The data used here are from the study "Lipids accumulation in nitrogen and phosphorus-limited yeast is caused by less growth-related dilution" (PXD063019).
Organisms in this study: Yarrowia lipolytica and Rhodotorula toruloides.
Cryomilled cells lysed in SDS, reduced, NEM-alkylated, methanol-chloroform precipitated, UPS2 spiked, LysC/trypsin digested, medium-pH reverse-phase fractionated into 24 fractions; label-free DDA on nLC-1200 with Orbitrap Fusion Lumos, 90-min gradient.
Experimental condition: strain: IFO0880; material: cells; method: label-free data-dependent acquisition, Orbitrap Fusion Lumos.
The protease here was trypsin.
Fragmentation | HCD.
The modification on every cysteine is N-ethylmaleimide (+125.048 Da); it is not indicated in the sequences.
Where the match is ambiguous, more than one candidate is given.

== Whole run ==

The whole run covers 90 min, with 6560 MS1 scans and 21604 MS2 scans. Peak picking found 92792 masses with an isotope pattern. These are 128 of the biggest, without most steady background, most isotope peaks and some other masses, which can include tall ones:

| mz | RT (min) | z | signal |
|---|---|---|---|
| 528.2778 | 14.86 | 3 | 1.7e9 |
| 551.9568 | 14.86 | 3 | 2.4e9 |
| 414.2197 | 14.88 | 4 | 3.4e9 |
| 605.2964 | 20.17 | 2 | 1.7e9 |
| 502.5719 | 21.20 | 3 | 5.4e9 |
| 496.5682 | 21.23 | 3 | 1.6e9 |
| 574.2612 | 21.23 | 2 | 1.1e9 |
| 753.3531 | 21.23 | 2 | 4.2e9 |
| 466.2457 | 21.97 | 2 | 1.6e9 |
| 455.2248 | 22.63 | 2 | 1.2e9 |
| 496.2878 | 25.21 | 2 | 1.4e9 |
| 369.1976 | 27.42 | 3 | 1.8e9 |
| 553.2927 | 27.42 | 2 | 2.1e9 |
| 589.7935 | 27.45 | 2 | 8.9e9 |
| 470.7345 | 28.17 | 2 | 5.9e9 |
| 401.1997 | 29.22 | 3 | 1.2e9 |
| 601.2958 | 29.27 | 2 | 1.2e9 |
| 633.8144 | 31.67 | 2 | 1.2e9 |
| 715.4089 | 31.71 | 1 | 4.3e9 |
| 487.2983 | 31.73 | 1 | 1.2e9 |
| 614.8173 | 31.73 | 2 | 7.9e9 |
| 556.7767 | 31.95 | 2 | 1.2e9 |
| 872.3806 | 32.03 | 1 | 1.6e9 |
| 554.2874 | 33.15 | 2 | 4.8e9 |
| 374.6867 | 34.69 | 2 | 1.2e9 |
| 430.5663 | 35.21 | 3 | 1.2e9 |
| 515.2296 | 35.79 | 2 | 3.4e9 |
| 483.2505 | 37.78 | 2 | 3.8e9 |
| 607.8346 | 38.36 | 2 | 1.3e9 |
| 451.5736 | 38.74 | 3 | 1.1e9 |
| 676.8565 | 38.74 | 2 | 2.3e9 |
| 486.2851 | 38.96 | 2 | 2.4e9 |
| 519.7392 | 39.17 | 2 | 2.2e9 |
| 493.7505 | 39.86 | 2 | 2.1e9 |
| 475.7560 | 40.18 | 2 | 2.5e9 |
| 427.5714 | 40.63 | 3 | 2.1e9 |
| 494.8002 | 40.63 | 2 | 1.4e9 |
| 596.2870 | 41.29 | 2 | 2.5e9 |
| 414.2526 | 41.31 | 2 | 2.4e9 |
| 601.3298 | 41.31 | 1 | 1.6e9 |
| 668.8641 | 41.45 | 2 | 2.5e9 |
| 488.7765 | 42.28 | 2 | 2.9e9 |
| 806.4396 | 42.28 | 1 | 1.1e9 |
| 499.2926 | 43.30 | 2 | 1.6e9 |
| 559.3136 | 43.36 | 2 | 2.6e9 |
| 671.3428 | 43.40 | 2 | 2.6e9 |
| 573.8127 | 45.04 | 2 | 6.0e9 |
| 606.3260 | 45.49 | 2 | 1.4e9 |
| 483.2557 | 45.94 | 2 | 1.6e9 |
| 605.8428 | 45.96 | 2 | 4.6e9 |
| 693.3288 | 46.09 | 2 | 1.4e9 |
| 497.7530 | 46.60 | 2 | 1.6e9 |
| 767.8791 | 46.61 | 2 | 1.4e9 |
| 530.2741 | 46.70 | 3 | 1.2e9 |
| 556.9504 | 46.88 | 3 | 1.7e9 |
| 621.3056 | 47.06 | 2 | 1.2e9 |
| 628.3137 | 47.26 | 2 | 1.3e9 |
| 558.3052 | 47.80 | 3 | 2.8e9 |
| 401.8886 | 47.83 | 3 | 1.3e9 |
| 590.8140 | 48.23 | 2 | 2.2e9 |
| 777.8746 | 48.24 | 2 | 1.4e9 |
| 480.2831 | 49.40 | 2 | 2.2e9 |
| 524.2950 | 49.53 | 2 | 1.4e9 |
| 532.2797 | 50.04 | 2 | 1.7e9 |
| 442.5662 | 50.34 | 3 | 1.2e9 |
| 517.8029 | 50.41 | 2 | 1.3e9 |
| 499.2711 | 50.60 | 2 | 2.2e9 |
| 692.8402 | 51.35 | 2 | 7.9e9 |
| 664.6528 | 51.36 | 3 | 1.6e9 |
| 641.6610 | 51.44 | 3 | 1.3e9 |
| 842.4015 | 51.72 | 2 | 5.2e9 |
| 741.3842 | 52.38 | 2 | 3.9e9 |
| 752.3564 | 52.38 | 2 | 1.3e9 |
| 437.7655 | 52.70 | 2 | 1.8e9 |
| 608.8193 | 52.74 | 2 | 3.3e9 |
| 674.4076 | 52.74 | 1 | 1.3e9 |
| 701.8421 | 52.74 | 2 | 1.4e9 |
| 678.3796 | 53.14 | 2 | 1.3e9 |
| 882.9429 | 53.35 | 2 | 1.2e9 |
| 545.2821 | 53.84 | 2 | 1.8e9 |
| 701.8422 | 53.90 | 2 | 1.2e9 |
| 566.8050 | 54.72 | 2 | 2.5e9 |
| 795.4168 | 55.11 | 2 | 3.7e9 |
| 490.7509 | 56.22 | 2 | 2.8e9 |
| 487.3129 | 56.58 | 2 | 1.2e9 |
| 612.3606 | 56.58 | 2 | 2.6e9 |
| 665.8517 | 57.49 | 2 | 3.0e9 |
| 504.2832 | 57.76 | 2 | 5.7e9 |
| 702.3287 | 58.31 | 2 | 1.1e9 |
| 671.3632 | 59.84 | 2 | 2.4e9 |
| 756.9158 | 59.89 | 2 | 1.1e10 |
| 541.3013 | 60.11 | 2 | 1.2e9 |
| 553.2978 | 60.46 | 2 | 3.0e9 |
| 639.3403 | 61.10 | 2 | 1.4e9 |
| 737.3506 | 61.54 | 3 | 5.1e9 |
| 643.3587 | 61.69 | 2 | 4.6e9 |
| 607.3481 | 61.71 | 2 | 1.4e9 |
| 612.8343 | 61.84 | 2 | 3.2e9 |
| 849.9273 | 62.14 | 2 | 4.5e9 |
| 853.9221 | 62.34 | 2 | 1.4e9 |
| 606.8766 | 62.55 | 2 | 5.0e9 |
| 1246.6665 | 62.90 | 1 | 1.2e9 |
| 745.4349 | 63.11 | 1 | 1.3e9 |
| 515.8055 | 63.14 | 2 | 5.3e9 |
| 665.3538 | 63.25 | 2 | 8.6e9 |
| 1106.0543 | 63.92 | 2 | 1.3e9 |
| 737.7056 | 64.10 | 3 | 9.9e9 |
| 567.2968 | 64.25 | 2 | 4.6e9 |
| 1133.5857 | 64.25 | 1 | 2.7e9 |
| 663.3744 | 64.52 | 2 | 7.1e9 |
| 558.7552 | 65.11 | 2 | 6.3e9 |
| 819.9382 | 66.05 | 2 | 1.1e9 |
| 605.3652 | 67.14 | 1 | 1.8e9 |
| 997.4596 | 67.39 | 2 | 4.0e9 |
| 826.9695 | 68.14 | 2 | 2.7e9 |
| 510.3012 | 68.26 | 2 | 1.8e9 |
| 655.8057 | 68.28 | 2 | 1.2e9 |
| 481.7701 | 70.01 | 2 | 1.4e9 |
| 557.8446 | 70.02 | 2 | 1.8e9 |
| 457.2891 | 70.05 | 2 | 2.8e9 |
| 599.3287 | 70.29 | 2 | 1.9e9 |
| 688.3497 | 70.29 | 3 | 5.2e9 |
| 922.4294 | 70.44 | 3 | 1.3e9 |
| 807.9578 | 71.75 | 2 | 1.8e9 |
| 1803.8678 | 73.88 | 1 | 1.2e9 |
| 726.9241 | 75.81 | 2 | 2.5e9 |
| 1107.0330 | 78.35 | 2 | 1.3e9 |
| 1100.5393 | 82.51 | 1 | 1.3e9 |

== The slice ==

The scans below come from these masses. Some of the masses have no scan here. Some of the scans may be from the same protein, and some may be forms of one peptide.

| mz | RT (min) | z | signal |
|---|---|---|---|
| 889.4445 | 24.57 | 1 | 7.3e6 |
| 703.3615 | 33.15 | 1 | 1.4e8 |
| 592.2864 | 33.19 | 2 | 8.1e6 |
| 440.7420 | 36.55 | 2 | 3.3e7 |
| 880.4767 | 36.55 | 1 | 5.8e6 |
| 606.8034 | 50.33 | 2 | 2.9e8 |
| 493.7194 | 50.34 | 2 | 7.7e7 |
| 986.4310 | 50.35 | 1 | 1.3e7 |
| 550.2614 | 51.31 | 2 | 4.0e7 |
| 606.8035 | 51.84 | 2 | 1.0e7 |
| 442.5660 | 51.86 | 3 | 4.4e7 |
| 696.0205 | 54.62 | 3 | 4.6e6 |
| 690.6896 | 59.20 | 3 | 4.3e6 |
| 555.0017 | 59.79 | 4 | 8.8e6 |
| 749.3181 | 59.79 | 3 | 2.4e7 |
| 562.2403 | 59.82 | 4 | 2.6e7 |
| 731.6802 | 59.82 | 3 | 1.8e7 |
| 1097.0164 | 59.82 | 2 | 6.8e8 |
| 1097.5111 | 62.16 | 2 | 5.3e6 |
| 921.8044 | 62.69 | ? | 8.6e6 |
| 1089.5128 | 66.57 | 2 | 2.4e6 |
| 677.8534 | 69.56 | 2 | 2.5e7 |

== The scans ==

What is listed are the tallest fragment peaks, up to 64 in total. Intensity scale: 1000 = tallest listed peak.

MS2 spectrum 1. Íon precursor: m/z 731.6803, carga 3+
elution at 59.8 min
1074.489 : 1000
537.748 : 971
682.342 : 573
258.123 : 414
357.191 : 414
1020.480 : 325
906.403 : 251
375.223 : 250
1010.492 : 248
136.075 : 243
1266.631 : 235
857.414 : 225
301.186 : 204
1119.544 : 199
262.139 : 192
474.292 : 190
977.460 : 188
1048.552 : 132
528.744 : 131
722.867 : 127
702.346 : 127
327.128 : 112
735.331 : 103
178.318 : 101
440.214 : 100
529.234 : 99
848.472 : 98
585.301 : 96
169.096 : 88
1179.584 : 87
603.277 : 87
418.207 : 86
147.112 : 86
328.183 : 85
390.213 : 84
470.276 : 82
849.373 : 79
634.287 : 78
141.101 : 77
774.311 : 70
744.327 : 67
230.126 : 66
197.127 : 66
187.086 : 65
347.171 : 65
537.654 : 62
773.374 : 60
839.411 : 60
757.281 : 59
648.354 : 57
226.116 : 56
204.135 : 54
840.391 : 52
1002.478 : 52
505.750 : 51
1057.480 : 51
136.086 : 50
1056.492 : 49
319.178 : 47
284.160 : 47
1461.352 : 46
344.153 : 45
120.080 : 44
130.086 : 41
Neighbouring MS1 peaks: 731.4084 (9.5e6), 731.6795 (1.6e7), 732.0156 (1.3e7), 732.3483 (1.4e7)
Peak labels:
147.112,y1
204.135,y2
301.186,y3
634.287,y6
735.331,y7
849.373,y8
906.403,y9
1074.489,y11
537.748,y11++
347.171,b4
418.207,b5
744.327,b8
857.414,b9
1020.480,b10
1119.544,b11
130.086,y1-NH3
284.160,y3-NH3
1010.492,y11-CH4SO
1056.492,y11-H2O
505.750,y11-CH4SO++
528.744,y11-H2O++
529.234,y11-NH3++
839.411,b9-H2O
840.391,b9-NH3
1002.478,b10-H2O
319.178,a4
390.213,a5
141.101,int. AP-CO
169.096,int. AP
197.127,int. VP
226.116,int. PAG
327.128,int. PND
344.153,int. AGNT
440.214,int. PNDI
603.277,int. PNDIY
702.346,int. PNDIYV
120.080,immonium F
136.075,immonium Y
Assignment: AGAFAPNDIYVPAGNTGM[Oxidation]EPGK
Confidence: almost certain
Other contenders: n/a
Protein: Large ribosomal subunit protein uL10 (FGENESH: predicted gene_2.252, A0A0K3C9A2)

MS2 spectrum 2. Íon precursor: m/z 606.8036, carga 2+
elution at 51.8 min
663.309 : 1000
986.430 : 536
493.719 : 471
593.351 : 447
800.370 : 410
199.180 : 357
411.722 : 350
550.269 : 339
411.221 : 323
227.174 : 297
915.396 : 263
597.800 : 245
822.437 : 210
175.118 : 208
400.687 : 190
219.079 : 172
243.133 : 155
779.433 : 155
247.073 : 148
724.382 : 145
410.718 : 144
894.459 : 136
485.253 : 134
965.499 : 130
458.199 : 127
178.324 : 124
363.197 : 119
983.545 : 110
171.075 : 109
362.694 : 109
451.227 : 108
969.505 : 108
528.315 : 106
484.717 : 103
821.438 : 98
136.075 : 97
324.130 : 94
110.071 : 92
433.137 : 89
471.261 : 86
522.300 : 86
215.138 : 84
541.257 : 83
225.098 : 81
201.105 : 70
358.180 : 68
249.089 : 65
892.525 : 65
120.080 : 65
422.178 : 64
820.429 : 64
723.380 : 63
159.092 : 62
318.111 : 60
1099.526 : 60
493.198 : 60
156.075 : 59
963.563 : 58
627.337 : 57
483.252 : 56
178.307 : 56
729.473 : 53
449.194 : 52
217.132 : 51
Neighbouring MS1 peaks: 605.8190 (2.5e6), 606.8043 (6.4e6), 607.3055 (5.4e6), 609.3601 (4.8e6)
Peak labels:
175.118,y1
451.227,y3
663.309,y5
800.370,y6
400.687,y6++
915.396,y7
458.199,y7++
986.430,y8
493.719,y8++
1099.526,y9
550.269,y9++
227.174,b2
449.194,y7-H2O++
484.717,y8-H2O++
541.257,y9-H2O++
199.180,a2
597.800,precursor-H2O++
324.130,int. ADH
110.071,immonium H
120.080,immonium F
Assignment: ILADHPDFER
Confidence: almost certain
Other contenders: n/a
Protein: Large ribosomal subunit protein uL10 (FGENESH: predicted gene_2.252, A0A0K3C9A2)

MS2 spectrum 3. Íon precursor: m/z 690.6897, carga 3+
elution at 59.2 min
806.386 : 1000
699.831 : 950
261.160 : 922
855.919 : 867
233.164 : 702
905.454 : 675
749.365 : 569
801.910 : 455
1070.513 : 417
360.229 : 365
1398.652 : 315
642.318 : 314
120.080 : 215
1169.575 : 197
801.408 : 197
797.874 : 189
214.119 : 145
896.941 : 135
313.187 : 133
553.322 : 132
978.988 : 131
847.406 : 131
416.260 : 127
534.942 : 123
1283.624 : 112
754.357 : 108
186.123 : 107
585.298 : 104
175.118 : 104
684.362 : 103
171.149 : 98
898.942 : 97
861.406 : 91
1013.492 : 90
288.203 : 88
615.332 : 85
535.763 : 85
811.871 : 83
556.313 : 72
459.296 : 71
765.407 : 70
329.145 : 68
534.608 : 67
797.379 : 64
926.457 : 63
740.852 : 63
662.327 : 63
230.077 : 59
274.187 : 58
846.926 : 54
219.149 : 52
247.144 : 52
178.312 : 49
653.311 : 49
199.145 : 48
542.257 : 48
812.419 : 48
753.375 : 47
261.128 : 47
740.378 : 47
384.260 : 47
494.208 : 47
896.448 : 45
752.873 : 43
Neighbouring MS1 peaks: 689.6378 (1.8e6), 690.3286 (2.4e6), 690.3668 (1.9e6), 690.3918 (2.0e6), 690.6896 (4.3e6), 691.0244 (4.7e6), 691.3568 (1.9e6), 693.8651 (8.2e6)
Peak labels:
175.118,y1
288.203,y2
416.260,y3
553.322,y4
684.362,y5
812.419,y6
926.457,y7
1013.492,y8
1070.513,y9
535.763,y9++
1169.575,y10
585.298,y10++
1283.624,y11
642.318,y11++
1398.652,y12
699.831,y12++
749.365,y13++
806.386,y14++
855.919,y15++
905.454,y16++
978.988,y17++
261.160,b2
360.229,b3
459.296,b4
740.852,y13-NH3++
797.379,y14-H2O++
797.874,y14-NH3++
847.406,y15-NH3++
896.448,y16-H2O++
896.941,y16-NH3++
556.313,b5-NH3
233.164,a2
171.149,int. VV-CO
186.123,int. VN-CO
199.145,int. VV
214.119,int. VN
219.149,int. FV-CO
230.077,int. DN
247.144,int. FV
313.187,int. VVN
329.145,int. NVD
120.080,immonium F
Assignment: IFVVNVDNVGSNQMHQIR
Confidence: almost certain
Other contenders: n/a
Protein: Large ribosomal subunit protein uL10 (FGENESH: predicted gene_2.252, A0A0K3C9A2)

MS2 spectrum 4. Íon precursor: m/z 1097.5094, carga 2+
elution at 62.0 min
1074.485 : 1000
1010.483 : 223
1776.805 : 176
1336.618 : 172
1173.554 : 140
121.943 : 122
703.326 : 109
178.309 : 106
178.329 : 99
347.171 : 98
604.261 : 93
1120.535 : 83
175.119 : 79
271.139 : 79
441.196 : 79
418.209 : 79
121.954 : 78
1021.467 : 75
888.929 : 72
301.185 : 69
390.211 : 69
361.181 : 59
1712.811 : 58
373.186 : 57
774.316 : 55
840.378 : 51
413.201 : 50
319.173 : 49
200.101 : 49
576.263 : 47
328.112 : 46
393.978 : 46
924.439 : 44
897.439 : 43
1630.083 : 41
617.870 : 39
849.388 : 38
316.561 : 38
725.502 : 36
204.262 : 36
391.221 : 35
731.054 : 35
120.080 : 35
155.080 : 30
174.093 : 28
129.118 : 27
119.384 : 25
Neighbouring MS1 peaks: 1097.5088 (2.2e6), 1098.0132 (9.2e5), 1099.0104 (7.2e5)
Compared with scan 1, this peptide measures about 0.99 Da heavier. Recurring here: scan 1's b4, b5, y3, y8 and y11. Moved by the same mass: scan 1's b10 to 1021.467, b11 to 1120.535.
Peak labels:
301.185,y3
849.388,y8
1074.485,y11
1173.554,y12
1336.618,y13
840.378,y16++
1776.805,y17
924.439,y18++
200.101,b3
347.171,b4
418.209,b5
1021.467,b10
1120.535,b11
413.201,y4-NH3
1010.483,y11-CH4SO
1712.811,y17-CH4SO
319.173,a4
390.211,a5
155.080,int. PG
328.112,int. PN[Deamidated]D
441.196,int. PN[Deamidated]DI
604.261,int. PN[Deamidated]DIY
703.326,int. PN[Deamidated]DIYV
120.080,immonium F
Assignment: AGAFAPN[Deamidated]DIYVPAGNTGM[Oxidation]EPGK
Confidence: highly likely
Other contenders: n/a
Protein: Large ribosomal subunit protein uL10 (FGENESH: predicted gene_2.252, A0A0K3C9A2)

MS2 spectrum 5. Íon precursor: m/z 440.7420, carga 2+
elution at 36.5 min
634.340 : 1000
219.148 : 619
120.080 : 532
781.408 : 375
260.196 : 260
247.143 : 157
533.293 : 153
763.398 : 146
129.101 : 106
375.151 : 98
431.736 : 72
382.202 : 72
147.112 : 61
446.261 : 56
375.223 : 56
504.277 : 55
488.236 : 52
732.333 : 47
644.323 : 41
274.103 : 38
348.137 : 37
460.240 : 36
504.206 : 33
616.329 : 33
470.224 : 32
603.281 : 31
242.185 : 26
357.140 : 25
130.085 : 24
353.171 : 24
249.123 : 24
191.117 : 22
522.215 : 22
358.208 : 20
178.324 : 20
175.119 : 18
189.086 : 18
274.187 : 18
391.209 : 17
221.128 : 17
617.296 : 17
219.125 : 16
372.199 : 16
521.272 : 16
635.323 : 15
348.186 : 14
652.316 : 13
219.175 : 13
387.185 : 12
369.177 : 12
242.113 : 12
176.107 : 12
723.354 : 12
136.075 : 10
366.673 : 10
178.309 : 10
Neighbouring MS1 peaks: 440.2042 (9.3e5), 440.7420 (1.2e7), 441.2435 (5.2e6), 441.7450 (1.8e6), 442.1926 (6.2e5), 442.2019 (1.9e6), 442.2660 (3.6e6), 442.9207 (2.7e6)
Peak labels:
147.112,y1
260.196,y2
375.223,y3
446.261,y4
533.293,y5
634.340,y6
781.408,y7
391.209,y7++
247.143,b2
129.101,y1-H2O
130.085,y1-NH3
242.185,y2-H2O
616.329,y6-H2O
763.398,y7-H2O
382.202,y7-H2O++
603.281,b6-H2O
219.148,a2
431.736,precursor-H2O++
189.086,int. TS
221.128,int. FT-CO
249.123,int. FT
274.103,int. SAD
375.151,int. TSAD
387.185,int. SADL
120.080,immonium F
Assignment: VFTSADLK
Confidence: almost certain
Other contenders: n/a
Protein: Large ribosomal subunit protein uL10 (FGENESH: predicted gene_2.252, A0A0K3C9A2)

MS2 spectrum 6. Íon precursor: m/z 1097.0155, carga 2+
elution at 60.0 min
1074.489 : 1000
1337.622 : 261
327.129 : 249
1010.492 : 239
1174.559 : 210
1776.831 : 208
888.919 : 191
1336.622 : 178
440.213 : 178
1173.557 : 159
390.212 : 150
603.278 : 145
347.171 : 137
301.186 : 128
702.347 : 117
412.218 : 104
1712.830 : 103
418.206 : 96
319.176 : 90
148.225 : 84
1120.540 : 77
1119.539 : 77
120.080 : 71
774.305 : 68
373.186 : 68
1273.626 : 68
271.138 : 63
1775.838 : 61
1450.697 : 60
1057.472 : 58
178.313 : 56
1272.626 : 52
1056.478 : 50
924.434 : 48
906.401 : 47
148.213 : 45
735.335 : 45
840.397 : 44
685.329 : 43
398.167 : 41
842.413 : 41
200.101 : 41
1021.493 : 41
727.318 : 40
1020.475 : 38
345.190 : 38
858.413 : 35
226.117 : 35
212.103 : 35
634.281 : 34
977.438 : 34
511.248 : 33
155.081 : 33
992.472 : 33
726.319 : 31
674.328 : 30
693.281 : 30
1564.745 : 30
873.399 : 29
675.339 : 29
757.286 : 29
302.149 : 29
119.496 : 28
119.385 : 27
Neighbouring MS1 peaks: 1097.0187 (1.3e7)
Same neutral mass as scan 1, in a different charge state and at about the same time. Shared peaks include scan 1's b5, b10, b11, y3, y6, y7, y9 and y11.
Peak labels:
301.186,y3
634.281,y6
735.335,y7
906.401,y9
977.438,y10
1074.489,y11
1173.557,y12
1336.622,y13
1564.745,y15
1775.838,y17
200.101,b3
347.171,b4
418.206,b5
1020.475,b10
1119.539,b11
412.218,y4-H2O
1010.492,y11-CH4SO
1056.478,y11-H2O
1057.472,y11-NH3
1272.626,y13-CH4SO
726.319,b8-H2O
727.318,b8-NH3
840.397,b9-NH3
319.176,a4
390.212,a5
155.081,int. PG
212.103,int. PN
226.117,int. PAG
327.129,int. PND
398.167,int. APND
440.213,int. PNDI
603.278,int. PNDIY
702.347,int. PNDIYV
120.080,immonium F
1120.540,b11 iso1
1174.559,y12 iso1
1273.626,y13-CH4SO iso1
1337.622,y13 iso1
Assignment: AGAFAPNDIYVPAGNTGM[Oxidation]EPGK
Confidence: almost certain
Other contenders: n/a
Protein: Large ribosomal subunit protein uL10 (FGENESH: predicted gene_2.252, A0A0K3C9A2)

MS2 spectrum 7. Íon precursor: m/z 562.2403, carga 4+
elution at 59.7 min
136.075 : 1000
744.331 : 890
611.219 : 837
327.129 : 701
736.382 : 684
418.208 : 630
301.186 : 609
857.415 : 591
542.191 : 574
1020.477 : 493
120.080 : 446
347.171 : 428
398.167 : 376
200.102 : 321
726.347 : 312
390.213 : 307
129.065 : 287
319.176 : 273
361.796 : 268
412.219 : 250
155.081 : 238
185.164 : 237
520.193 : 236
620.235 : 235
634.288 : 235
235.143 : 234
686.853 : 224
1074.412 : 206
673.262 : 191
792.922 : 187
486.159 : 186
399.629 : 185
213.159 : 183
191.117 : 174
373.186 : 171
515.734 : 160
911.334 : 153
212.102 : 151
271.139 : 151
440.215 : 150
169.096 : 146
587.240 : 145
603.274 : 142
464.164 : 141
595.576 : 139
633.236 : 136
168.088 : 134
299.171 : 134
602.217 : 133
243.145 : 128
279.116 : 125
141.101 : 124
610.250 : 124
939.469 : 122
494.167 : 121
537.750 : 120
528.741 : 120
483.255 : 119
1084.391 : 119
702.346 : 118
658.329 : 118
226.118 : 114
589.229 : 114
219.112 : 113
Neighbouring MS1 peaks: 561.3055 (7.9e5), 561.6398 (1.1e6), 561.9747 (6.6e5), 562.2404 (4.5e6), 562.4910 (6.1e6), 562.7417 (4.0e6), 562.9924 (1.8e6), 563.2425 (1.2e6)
Peak labels: none made
Assignment: unidentified

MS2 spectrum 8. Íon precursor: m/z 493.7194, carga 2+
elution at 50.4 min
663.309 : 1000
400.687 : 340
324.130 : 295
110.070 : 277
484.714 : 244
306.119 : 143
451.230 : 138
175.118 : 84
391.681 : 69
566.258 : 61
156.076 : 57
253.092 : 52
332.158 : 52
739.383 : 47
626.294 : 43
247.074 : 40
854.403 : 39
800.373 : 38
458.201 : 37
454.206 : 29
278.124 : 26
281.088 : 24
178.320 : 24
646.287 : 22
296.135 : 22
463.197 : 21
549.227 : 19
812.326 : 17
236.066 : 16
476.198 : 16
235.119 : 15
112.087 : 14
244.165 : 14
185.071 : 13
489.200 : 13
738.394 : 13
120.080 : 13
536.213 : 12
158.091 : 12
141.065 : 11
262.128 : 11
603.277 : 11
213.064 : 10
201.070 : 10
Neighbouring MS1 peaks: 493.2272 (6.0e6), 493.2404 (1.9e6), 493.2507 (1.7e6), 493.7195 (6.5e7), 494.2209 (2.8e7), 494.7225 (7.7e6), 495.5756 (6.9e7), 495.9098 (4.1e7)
Relative to scan 2, this peptide measures about 226.17 Da lighter. Recurring here: scan 2's y1, y3, y5, y6, y6++ and y7++.
Peak labels:
175.118,y1
451.230,y3
566.258,y4
663.309,y5
332.158,y5++
800.373,y6
400.687,y6++
458.201,y7++
324.130,b3
536.213,b5
812.326,b7
158.091,y1-NH3
549.227,y4-NH3
646.287,y5-NH3
391.681,y6-H2O++
306.119,b3-H2O
296.135,a3
484.714,precursor-H2O++
235.119,int. HP
253.092,int. DH
489.200,int. PDFE
110.070,immonium H
112.087,immonium R-NH3
120.080,immonium F
Assignment: ADHPDFER
Confidence: almost certain
Other contenders: n/a
Protein: Large ribosomal subunit protein uL10 (FGENESH: predicted gene_2.252, A0A0K3C9A2)

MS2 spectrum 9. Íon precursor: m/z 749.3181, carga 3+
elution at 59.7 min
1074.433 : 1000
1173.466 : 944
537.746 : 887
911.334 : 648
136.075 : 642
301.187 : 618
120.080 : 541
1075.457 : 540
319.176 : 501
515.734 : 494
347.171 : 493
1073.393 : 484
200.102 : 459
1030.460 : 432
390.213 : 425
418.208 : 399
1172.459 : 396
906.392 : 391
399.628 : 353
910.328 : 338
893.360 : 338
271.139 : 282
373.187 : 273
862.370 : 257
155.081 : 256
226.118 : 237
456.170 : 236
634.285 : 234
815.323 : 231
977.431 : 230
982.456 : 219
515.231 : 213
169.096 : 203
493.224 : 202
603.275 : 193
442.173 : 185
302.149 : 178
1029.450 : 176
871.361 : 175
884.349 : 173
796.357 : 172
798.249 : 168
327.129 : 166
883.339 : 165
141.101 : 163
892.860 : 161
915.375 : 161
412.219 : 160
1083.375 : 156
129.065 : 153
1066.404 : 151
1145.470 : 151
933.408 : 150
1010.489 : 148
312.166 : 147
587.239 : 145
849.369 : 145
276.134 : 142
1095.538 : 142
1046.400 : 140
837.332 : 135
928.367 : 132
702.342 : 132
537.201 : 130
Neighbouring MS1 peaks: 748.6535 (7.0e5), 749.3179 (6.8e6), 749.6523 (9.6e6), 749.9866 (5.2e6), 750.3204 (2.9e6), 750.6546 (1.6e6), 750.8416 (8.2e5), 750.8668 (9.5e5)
Against scan 1, the neutral mass is about 52.91 Da heavier. The peaks in common include scan 1's b4, b5, y3, y6, y8, y9 and y11++. Shifted by that mass: that scan's b9 to 910.328, b10 to 1073.393, b11 to 1172.459.
Peak labels:
301.187,y3
634.285,y6
849.369,y8
906.392,y9
977.431,y10
537.746,y11++
129.065,b2
200.102,b3
347.171,b4
418.208,b5
910.328,b9
1073.393,b10
1172.459,b11
412.219,y4-H2O
1010.489,y11-CH4SO
319.176,a4
390.213,a5
226.118,int. PAG
276.134,int. GAF
120.080,immonium F
136.075,immonium Y
Assignment: AGAFAPNDIYVPAGNTGM[Oxidation]EPGK plus an iron(III) ion in place of three protons (+52.911 Da), site not determined
Confidence: highly likely
Other contenders: n/a
Protein: Large ribosomal subunit protein uL10 (FGENESH: predicted gene_2.252, A0A0K3C9A2)

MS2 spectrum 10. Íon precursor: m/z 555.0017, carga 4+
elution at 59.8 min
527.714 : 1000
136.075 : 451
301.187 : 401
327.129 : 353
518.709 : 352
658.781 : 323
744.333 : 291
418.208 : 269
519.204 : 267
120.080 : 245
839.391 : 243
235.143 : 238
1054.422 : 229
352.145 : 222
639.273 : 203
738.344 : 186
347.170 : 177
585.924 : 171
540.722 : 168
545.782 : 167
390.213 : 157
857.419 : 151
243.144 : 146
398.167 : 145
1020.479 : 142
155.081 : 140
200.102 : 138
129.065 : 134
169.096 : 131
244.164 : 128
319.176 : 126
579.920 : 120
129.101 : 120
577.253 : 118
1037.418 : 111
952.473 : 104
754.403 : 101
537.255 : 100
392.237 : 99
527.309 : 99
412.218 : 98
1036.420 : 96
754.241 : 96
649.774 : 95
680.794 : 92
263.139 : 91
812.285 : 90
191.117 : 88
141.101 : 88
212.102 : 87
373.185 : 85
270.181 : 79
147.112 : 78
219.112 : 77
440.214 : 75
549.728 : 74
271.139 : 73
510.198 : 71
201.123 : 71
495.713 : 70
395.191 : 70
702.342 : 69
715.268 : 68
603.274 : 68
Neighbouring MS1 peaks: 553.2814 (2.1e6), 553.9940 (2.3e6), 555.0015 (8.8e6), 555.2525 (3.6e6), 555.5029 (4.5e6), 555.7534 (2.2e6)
Peak labels:
147.112,y1
301.187,y3
549.728,y11++
680.794,y13++
129.065,b2
200.102,b3
347.170,b4
418.208,b5
744.333,b8
857.419,b9
1020.479,b10
129.101,y1-H2O
540.722,y11-H2O++
319.176,a4
390.213,a5
327.129,int. PND
398.167,int. APND
440.214,int. PNDI
603.274,int. PNDIY
702.342,int. PNDIYV
120.080,immonium F
136.075,immonium Y
Assignment: AGAFAPNDIYVPAGNTGM[Oxidation]EPGK with an aluminium ion in place of three protons (+23.958 Da) (unlocalised)
Confidence: about even
Other contenders: n/a
Protein: Large ribosomal subunit protein uL10 (FGENESH: predicted gene_2.252, A0A0K3C9A2), if the peptide is right

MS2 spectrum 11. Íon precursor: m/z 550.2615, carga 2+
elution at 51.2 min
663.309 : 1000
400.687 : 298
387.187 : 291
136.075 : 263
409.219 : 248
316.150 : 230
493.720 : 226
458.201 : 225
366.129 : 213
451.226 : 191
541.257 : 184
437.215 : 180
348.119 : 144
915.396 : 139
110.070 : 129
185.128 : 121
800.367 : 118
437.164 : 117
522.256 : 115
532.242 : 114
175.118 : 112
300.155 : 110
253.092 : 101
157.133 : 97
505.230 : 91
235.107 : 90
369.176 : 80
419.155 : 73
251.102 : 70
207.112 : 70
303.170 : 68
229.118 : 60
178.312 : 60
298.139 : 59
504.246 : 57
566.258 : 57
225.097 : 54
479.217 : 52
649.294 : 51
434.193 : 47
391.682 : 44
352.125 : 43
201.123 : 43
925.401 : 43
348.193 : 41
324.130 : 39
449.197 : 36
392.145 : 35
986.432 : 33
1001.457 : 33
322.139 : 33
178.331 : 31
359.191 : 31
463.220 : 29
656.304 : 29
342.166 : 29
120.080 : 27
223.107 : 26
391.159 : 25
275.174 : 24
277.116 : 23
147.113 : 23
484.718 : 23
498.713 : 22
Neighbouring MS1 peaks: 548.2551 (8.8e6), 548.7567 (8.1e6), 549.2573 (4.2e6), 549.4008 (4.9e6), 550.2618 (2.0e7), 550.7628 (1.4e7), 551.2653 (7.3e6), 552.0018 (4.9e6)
Against scan 8, this peptide measures about 113.08 Da heavier. The peaks in common include that scan's y1, y3, y4, y5, y6, y6++ and y7++. Shifted by that mass: scan 8's b3 to 437.215 (b4 here), b5 to 649.294 (b6 here), b7 to 925.401 (b8 here).
Peak labels:
175.118,y1
451.226,y3
566.258,y4
663.309,y5
800.367,y6
400.687,y6++
915.396,y7
458.201,y7++
986.432,y8
493.720,y8++
185.128,b2
300.155,b3
437.215,b4
649.294,b6
925.401,b8
391.682,y6-H2O++
449.197,y7-H2O++
484.718,y8-H2O++
157.133,a2
409.219,a4
541.257,precursor-H2O++
225.097,int. DH-CO
253.092,int. DH
277.116,int. FE
324.130,int. ADH
392.145,int. DFE
110.070,immonium H
120.080,immonium F
Assignment: LADHPDFER
Confidence: almost certain
Other contenders: n/a
Protein: Large ribosomal subunit protein uL10 (FGENESH: predicted gene_2.252, A0A0K3C9A2)

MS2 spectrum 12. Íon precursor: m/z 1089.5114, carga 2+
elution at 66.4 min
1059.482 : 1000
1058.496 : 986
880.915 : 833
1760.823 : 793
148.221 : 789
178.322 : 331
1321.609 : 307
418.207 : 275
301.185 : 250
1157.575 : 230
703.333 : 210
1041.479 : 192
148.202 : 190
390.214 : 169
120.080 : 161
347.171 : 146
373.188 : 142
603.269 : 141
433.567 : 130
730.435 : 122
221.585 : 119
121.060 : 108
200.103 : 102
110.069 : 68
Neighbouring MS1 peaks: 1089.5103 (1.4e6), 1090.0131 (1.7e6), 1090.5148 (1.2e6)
Peak labels:
301.185,y3
1059.482,y11
1321.609,y13
1760.823,y17
880.915,y17++
200.103,b3
347.171,b4
418.207,b5
1041.479,y11-H2O
390.214,a5
120.080,immonium F
Assignment: AGAFAPNDIYVPAGN[Deamidated]TGMEPGK
Confidence: less likely
Other contenders: AGAFAPN[Deamidated]DIYVPAGNTGMEPGK - less likely
Protein: Large ribosomal subunit protein uL10 (FGENESH: predicted gene_2.252, A0A0K3C9A2), if the peptide is right

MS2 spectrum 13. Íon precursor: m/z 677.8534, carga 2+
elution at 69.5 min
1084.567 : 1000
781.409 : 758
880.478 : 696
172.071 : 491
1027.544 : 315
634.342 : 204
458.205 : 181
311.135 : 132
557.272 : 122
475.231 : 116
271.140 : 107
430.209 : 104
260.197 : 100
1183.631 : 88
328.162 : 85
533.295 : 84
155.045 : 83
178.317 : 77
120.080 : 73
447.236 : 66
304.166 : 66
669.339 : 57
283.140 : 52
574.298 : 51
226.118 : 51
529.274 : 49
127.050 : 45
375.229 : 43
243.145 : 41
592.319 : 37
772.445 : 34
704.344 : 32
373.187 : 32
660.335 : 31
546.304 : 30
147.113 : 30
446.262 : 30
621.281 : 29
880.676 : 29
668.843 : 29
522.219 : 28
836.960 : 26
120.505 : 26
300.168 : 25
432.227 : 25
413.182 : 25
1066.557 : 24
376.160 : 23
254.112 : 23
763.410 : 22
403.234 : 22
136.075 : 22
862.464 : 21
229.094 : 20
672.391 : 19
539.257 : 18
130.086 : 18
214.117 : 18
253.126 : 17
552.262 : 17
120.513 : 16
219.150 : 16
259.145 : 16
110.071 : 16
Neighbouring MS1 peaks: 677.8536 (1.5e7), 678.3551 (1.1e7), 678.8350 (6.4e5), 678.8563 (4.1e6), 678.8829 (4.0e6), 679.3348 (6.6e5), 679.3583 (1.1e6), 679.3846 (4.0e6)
Against scan 5, the neutral mass is about 474.22 Da heavier. The peaks in common include that scan's y1, y2, y3, y4, y5, y6 and y7.
Peak labels:
147.113,y1
260.197,y2
375.229,y3
446.262,y4
533.295,y5
634.342,y6
781.409,y7
880.478,y8
1027.544,y9
1084.567,y10
1183.631,y11
592.319,y11++
172.071,b2
271.140,b3
328.162,b4
475.231,b5
574.298,b6
130.086,y1-NH3
862.464,y8-H2O
432.227,y8-NH3++
1066.557,y10-H2O
155.045,b2-NH3
253.126,b3-H2O
254.112,b3-NH3
311.135,b4-NH3
458.205,b5-NH3
557.272,b6-NH3
704.344,b7-NH3
243.145,a3
300.168,a4
447.236,a5
546.304,a6
668.843,precursor-H2O++
669.339,precursor-NH3++
214.117,int. NV
304.166,int. VGF
403.234,int. VGFV
120.080,immonium F
Assignment: GNVGFVFTSADLK
Confidence: almost certain
Other contenders: n/a
Protein: Large ribosomal subunit protein uL10 (FGENESH: predicted gene_2.252, A0A0K3C9A2)

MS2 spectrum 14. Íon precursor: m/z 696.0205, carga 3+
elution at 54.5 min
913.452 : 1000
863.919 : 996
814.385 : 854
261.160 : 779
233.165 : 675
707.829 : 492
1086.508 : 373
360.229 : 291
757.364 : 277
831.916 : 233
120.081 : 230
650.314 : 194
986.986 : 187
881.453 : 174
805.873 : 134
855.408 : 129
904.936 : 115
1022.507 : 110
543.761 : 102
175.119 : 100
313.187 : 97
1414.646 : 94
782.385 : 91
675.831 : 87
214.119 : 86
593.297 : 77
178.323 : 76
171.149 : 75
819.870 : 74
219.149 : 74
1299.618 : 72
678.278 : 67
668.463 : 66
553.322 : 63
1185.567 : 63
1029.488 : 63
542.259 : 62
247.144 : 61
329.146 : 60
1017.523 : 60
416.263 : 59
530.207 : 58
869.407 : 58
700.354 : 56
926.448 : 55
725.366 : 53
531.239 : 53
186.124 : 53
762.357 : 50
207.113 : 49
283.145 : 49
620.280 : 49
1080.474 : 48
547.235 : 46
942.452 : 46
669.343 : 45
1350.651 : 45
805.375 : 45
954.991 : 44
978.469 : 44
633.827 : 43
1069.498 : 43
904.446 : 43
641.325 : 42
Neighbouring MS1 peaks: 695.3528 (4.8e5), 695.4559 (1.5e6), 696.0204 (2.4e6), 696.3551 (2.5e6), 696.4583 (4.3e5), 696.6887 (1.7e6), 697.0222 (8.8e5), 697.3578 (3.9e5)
Against scan 3, this peptide measures about 15.99 Da heavier. The peaks in common include that scan's b2, b3, y1, y3 and y4. Shifted by that mass, divided by the ion's charge: scan 3's y5 to 700.354, y7 to 942.452, y8 to 1029.488, y9 to 1086.508, y9++ to 543.761.
Peak labels:
175.119,y1
416.263,y3
553.322,y4
700.354,y5
942.452,y7
1029.488,y8
1086.508,y9
543.761,y9++
1185.567,y10
593.297,y10++
1299.618,y11
650.314,y11++
1414.646,y12
707.829,y12++
757.364,y13++
814.385,y14++
863.919,y15++
913.452,y16++
986.986,y17++
261.160,b2
360.229,b3
1022.507,y9-CH4SO
1350.651,y12-CH4SO
675.831,y12-CH4SO++
725.366,y13-CH4SO++
782.385,y14-CH4SO++
805.375,y14-H2O++
805.873,y14-NH3++
831.916,y15-CH4SO++
855.408,y15-NH3++
881.453,y16-CH4SO++
904.446,y16-H2O++
904.936,y16-NH3++
954.991,y17-CH4SO++
978.469,y17-NH3++
233.165,a2
186.124,int. VN-CO
214.119,int. VN
219.149,int. FV-CO
247.144,int. FV
313.187,int. VVN
329.146,int. NVD
120.081,immonium F
Assignment: IFVVNVDNVGSNQM[Oxidation]HQIR
Confidence: almost certain
Other contenders: n/a
Protein: Large ribosomal subunit protein uL10 (FGENESH: predicted gene_2.252, A0A0K3C9A2)

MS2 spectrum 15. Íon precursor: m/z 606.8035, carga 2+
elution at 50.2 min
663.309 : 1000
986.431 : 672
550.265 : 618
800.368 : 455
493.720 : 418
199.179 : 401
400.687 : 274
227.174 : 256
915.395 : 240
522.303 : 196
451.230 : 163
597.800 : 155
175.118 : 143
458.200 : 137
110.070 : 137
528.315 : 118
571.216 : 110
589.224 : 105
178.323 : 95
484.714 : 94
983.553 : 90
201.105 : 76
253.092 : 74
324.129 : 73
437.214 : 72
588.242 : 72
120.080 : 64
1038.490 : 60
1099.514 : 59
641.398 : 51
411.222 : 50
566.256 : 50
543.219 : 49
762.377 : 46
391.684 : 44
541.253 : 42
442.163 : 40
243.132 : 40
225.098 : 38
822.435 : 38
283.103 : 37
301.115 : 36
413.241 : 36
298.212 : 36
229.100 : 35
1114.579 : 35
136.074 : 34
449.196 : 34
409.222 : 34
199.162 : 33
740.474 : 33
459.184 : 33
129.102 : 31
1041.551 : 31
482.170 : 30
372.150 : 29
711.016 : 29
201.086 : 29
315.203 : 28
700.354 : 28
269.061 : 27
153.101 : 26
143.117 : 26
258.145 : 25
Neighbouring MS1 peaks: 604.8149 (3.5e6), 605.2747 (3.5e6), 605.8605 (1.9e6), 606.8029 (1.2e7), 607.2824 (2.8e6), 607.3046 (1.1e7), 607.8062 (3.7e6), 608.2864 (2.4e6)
The same precursor as scan 2, but 2 min earlier. Recurring here: that scan's y6, y6++, y7, y7++, y8, y8++, y9 and y9++.
Peak labels:
175.118,y1
451.230,y3
566.256,y4
663.309,y5
800.368,y6
400.687,y6++
915.395,y7
458.200,y7++
986.431,y8
493.720,y8++
1099.514,y9
550.265,y9++
227.174,b2
298.212,b3
413.241,b4
762.377,b7
1038.490,b9
391.684,y6-H2O++
449.196,y7-H2O++
484.714,y8-H2O++
541.253,y9-H2O++
199.179,a2
597.800,precursor-H2O++
225.098,int. DH-CO
253.092,int. DH
324.129,int. ADH
437.214,int. LADH
110.070,immonium H
120.080,immonium F
Assignment: ILADHPDFER
Confidence: almost certain
Other contenders: n/a
Protein: Large ribosomal subunit protein uL10 (FGENESH: predicted gene_2.252, A0A0K3C9A2)

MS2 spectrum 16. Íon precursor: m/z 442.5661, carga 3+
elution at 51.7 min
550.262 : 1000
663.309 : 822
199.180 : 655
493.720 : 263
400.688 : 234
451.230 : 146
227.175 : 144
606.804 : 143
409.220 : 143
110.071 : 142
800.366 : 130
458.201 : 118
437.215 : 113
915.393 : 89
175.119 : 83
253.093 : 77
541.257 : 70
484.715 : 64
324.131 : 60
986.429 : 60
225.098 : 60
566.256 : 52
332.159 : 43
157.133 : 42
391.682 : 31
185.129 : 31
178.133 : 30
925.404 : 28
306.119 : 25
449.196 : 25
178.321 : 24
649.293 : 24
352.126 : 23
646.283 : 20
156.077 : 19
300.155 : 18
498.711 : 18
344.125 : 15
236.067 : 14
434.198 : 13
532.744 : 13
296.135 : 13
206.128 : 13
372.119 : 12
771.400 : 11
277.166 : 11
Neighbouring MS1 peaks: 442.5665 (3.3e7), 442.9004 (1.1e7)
Against scan 2, this peptide measures about 113.08 Da heavier. The two peak together, so the shorter may have broken off the longer in the ion source. Recurring here: that scan's y5, y6, y6++, y7, y7++, y8, y8++ and y9++.
Peak labels:
175.119,y1
451.230,y3
566.256,y4
663.309,y5
332.159,y5++
800.366,y6
400.688,y6++
915.393,y7
458.201,y7++
986.429,y8
493.720,y8++
550.262,y9++
606.804,y10++
227.175,b2
646.283,y5-NH3
391.682,y6-H2O++
449.196,y7-H2O++
484.715,y8-H2O++
541.257,y9-H2O++
199.180,a2
157.133,int. LA-CO
185.129,int. LA
225.098,int. DH-CO
253.093,int. DH
300.155,int. LAD
324.131,int. ADH
437.215,int. LADH
110.071,immonium H
Assignment: LILADHPDFER
Confidence: almost certain
Other contenders: n/a
Protein: Large ribosomal subunit protein uL10 (FGENESH: predicted gene_2.252, A0A0K3C9A2)

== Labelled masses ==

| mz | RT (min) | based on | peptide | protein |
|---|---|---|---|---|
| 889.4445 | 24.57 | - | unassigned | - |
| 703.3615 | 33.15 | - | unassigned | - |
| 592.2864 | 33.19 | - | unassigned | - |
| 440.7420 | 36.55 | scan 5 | VFTSADLK | Large ribosomal subunit protein uL10 (A0A0K3C9A2) |
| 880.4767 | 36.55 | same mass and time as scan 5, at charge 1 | VFTSADLK | Large ribosomal subunit protein uL10 (A0A0K3C9A2) |
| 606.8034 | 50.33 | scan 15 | ILADHPDFER | Large ribosomal subunit protein uL10 (A0A0K3C9A2) |
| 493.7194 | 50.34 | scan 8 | ADHPDFER | Large ribosomal subunit protein uL10 (A0A0K3C9A2) |
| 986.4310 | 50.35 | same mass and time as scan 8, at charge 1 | ADHPDFER | Large ribosomal subunit protein uL10 (A0A0K3C9A2) |
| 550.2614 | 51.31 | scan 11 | LADHPDFER | Large ribosomal subunit protein uL10 (A0A0K3C9A2) |
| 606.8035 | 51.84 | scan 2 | ILADHPDFER | Large ribosomal subunit protein uL10 (A0A0K3C9A2) |
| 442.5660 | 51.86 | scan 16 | LILADHPDFER | Large ribosomal subunit protein uL10 (A0A0K3C9A2) |
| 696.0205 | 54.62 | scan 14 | IFVVNVDNVGSNQM[Oxidation]HQIR | Large ribosomal subunit protein uL10 (A0A0K3C9A2) |
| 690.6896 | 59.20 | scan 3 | IFVVNVDNVGSNQMHQIR | Large ribosomal subunit protein uL10 (A0A0K3C9A2) |
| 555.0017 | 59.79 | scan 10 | AGAFAPNDIYVPAGNTGM[Oxidation]EPGK and an aluminium ion in place of three protons (+23.958 Da), position not fixed by the fragments (only a guess) | Large ribosomal subunit protein uL10 (A0A0K3C9A2), if the peptide is right |
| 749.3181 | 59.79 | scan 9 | AGAFAPNDIYVPAGNTGM[Oxidation]EPGK and an iron(III) ion in place of three protons (+52.911 Da), position not fixed by the fragments | Large ribosomal subunit protein uL10 (A0A0K3C9A2) |
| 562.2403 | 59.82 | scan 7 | unassigned | - |
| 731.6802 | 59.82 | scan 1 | AGAFAPNDIYVPAGNTGM[Oxidation]EPGK | Large ribosomal subunit protein uL10 (A0A0K3C9A2) |
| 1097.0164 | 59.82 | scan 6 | AGAFAPNDIYVPAGNTGM[Oxidation]EPGK | Large ribosomal subunit protein uL10 (A0A0K3C9A2) |
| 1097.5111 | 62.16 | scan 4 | AGAFAPN[Deamidated]DIYVPAGNTGM[Oxidation]EPGK | Large ribosomal subunit protein uL10 (A0A0K3C9A2) |
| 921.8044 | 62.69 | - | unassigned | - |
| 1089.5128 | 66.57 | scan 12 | AGAFAPNDIYVPAGN[Deamidated]TGMEPGK (only a guess) | Large ribosomal subunit protein uL10 (A0A0K3C9A2), if the peptide is right |
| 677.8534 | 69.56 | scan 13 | GNVGFVFTSADLK | Large ribosomal subunit protein uL10 (A0A0K3C9A2) |

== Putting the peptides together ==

- Scans 1, 2, 3, 4, 5, 6, 8, 9, 11, 13, 14, 15 and 16: 8 peptides of Large ribosomal subunit protein uL10 (FGENESH: predicted gene_2.252, A0A0K3C9A2). These scans cover residues 25-42, 65-75, 82-94 and 111-132 of its 347 residues. Scans 10 and 12 may belong here too.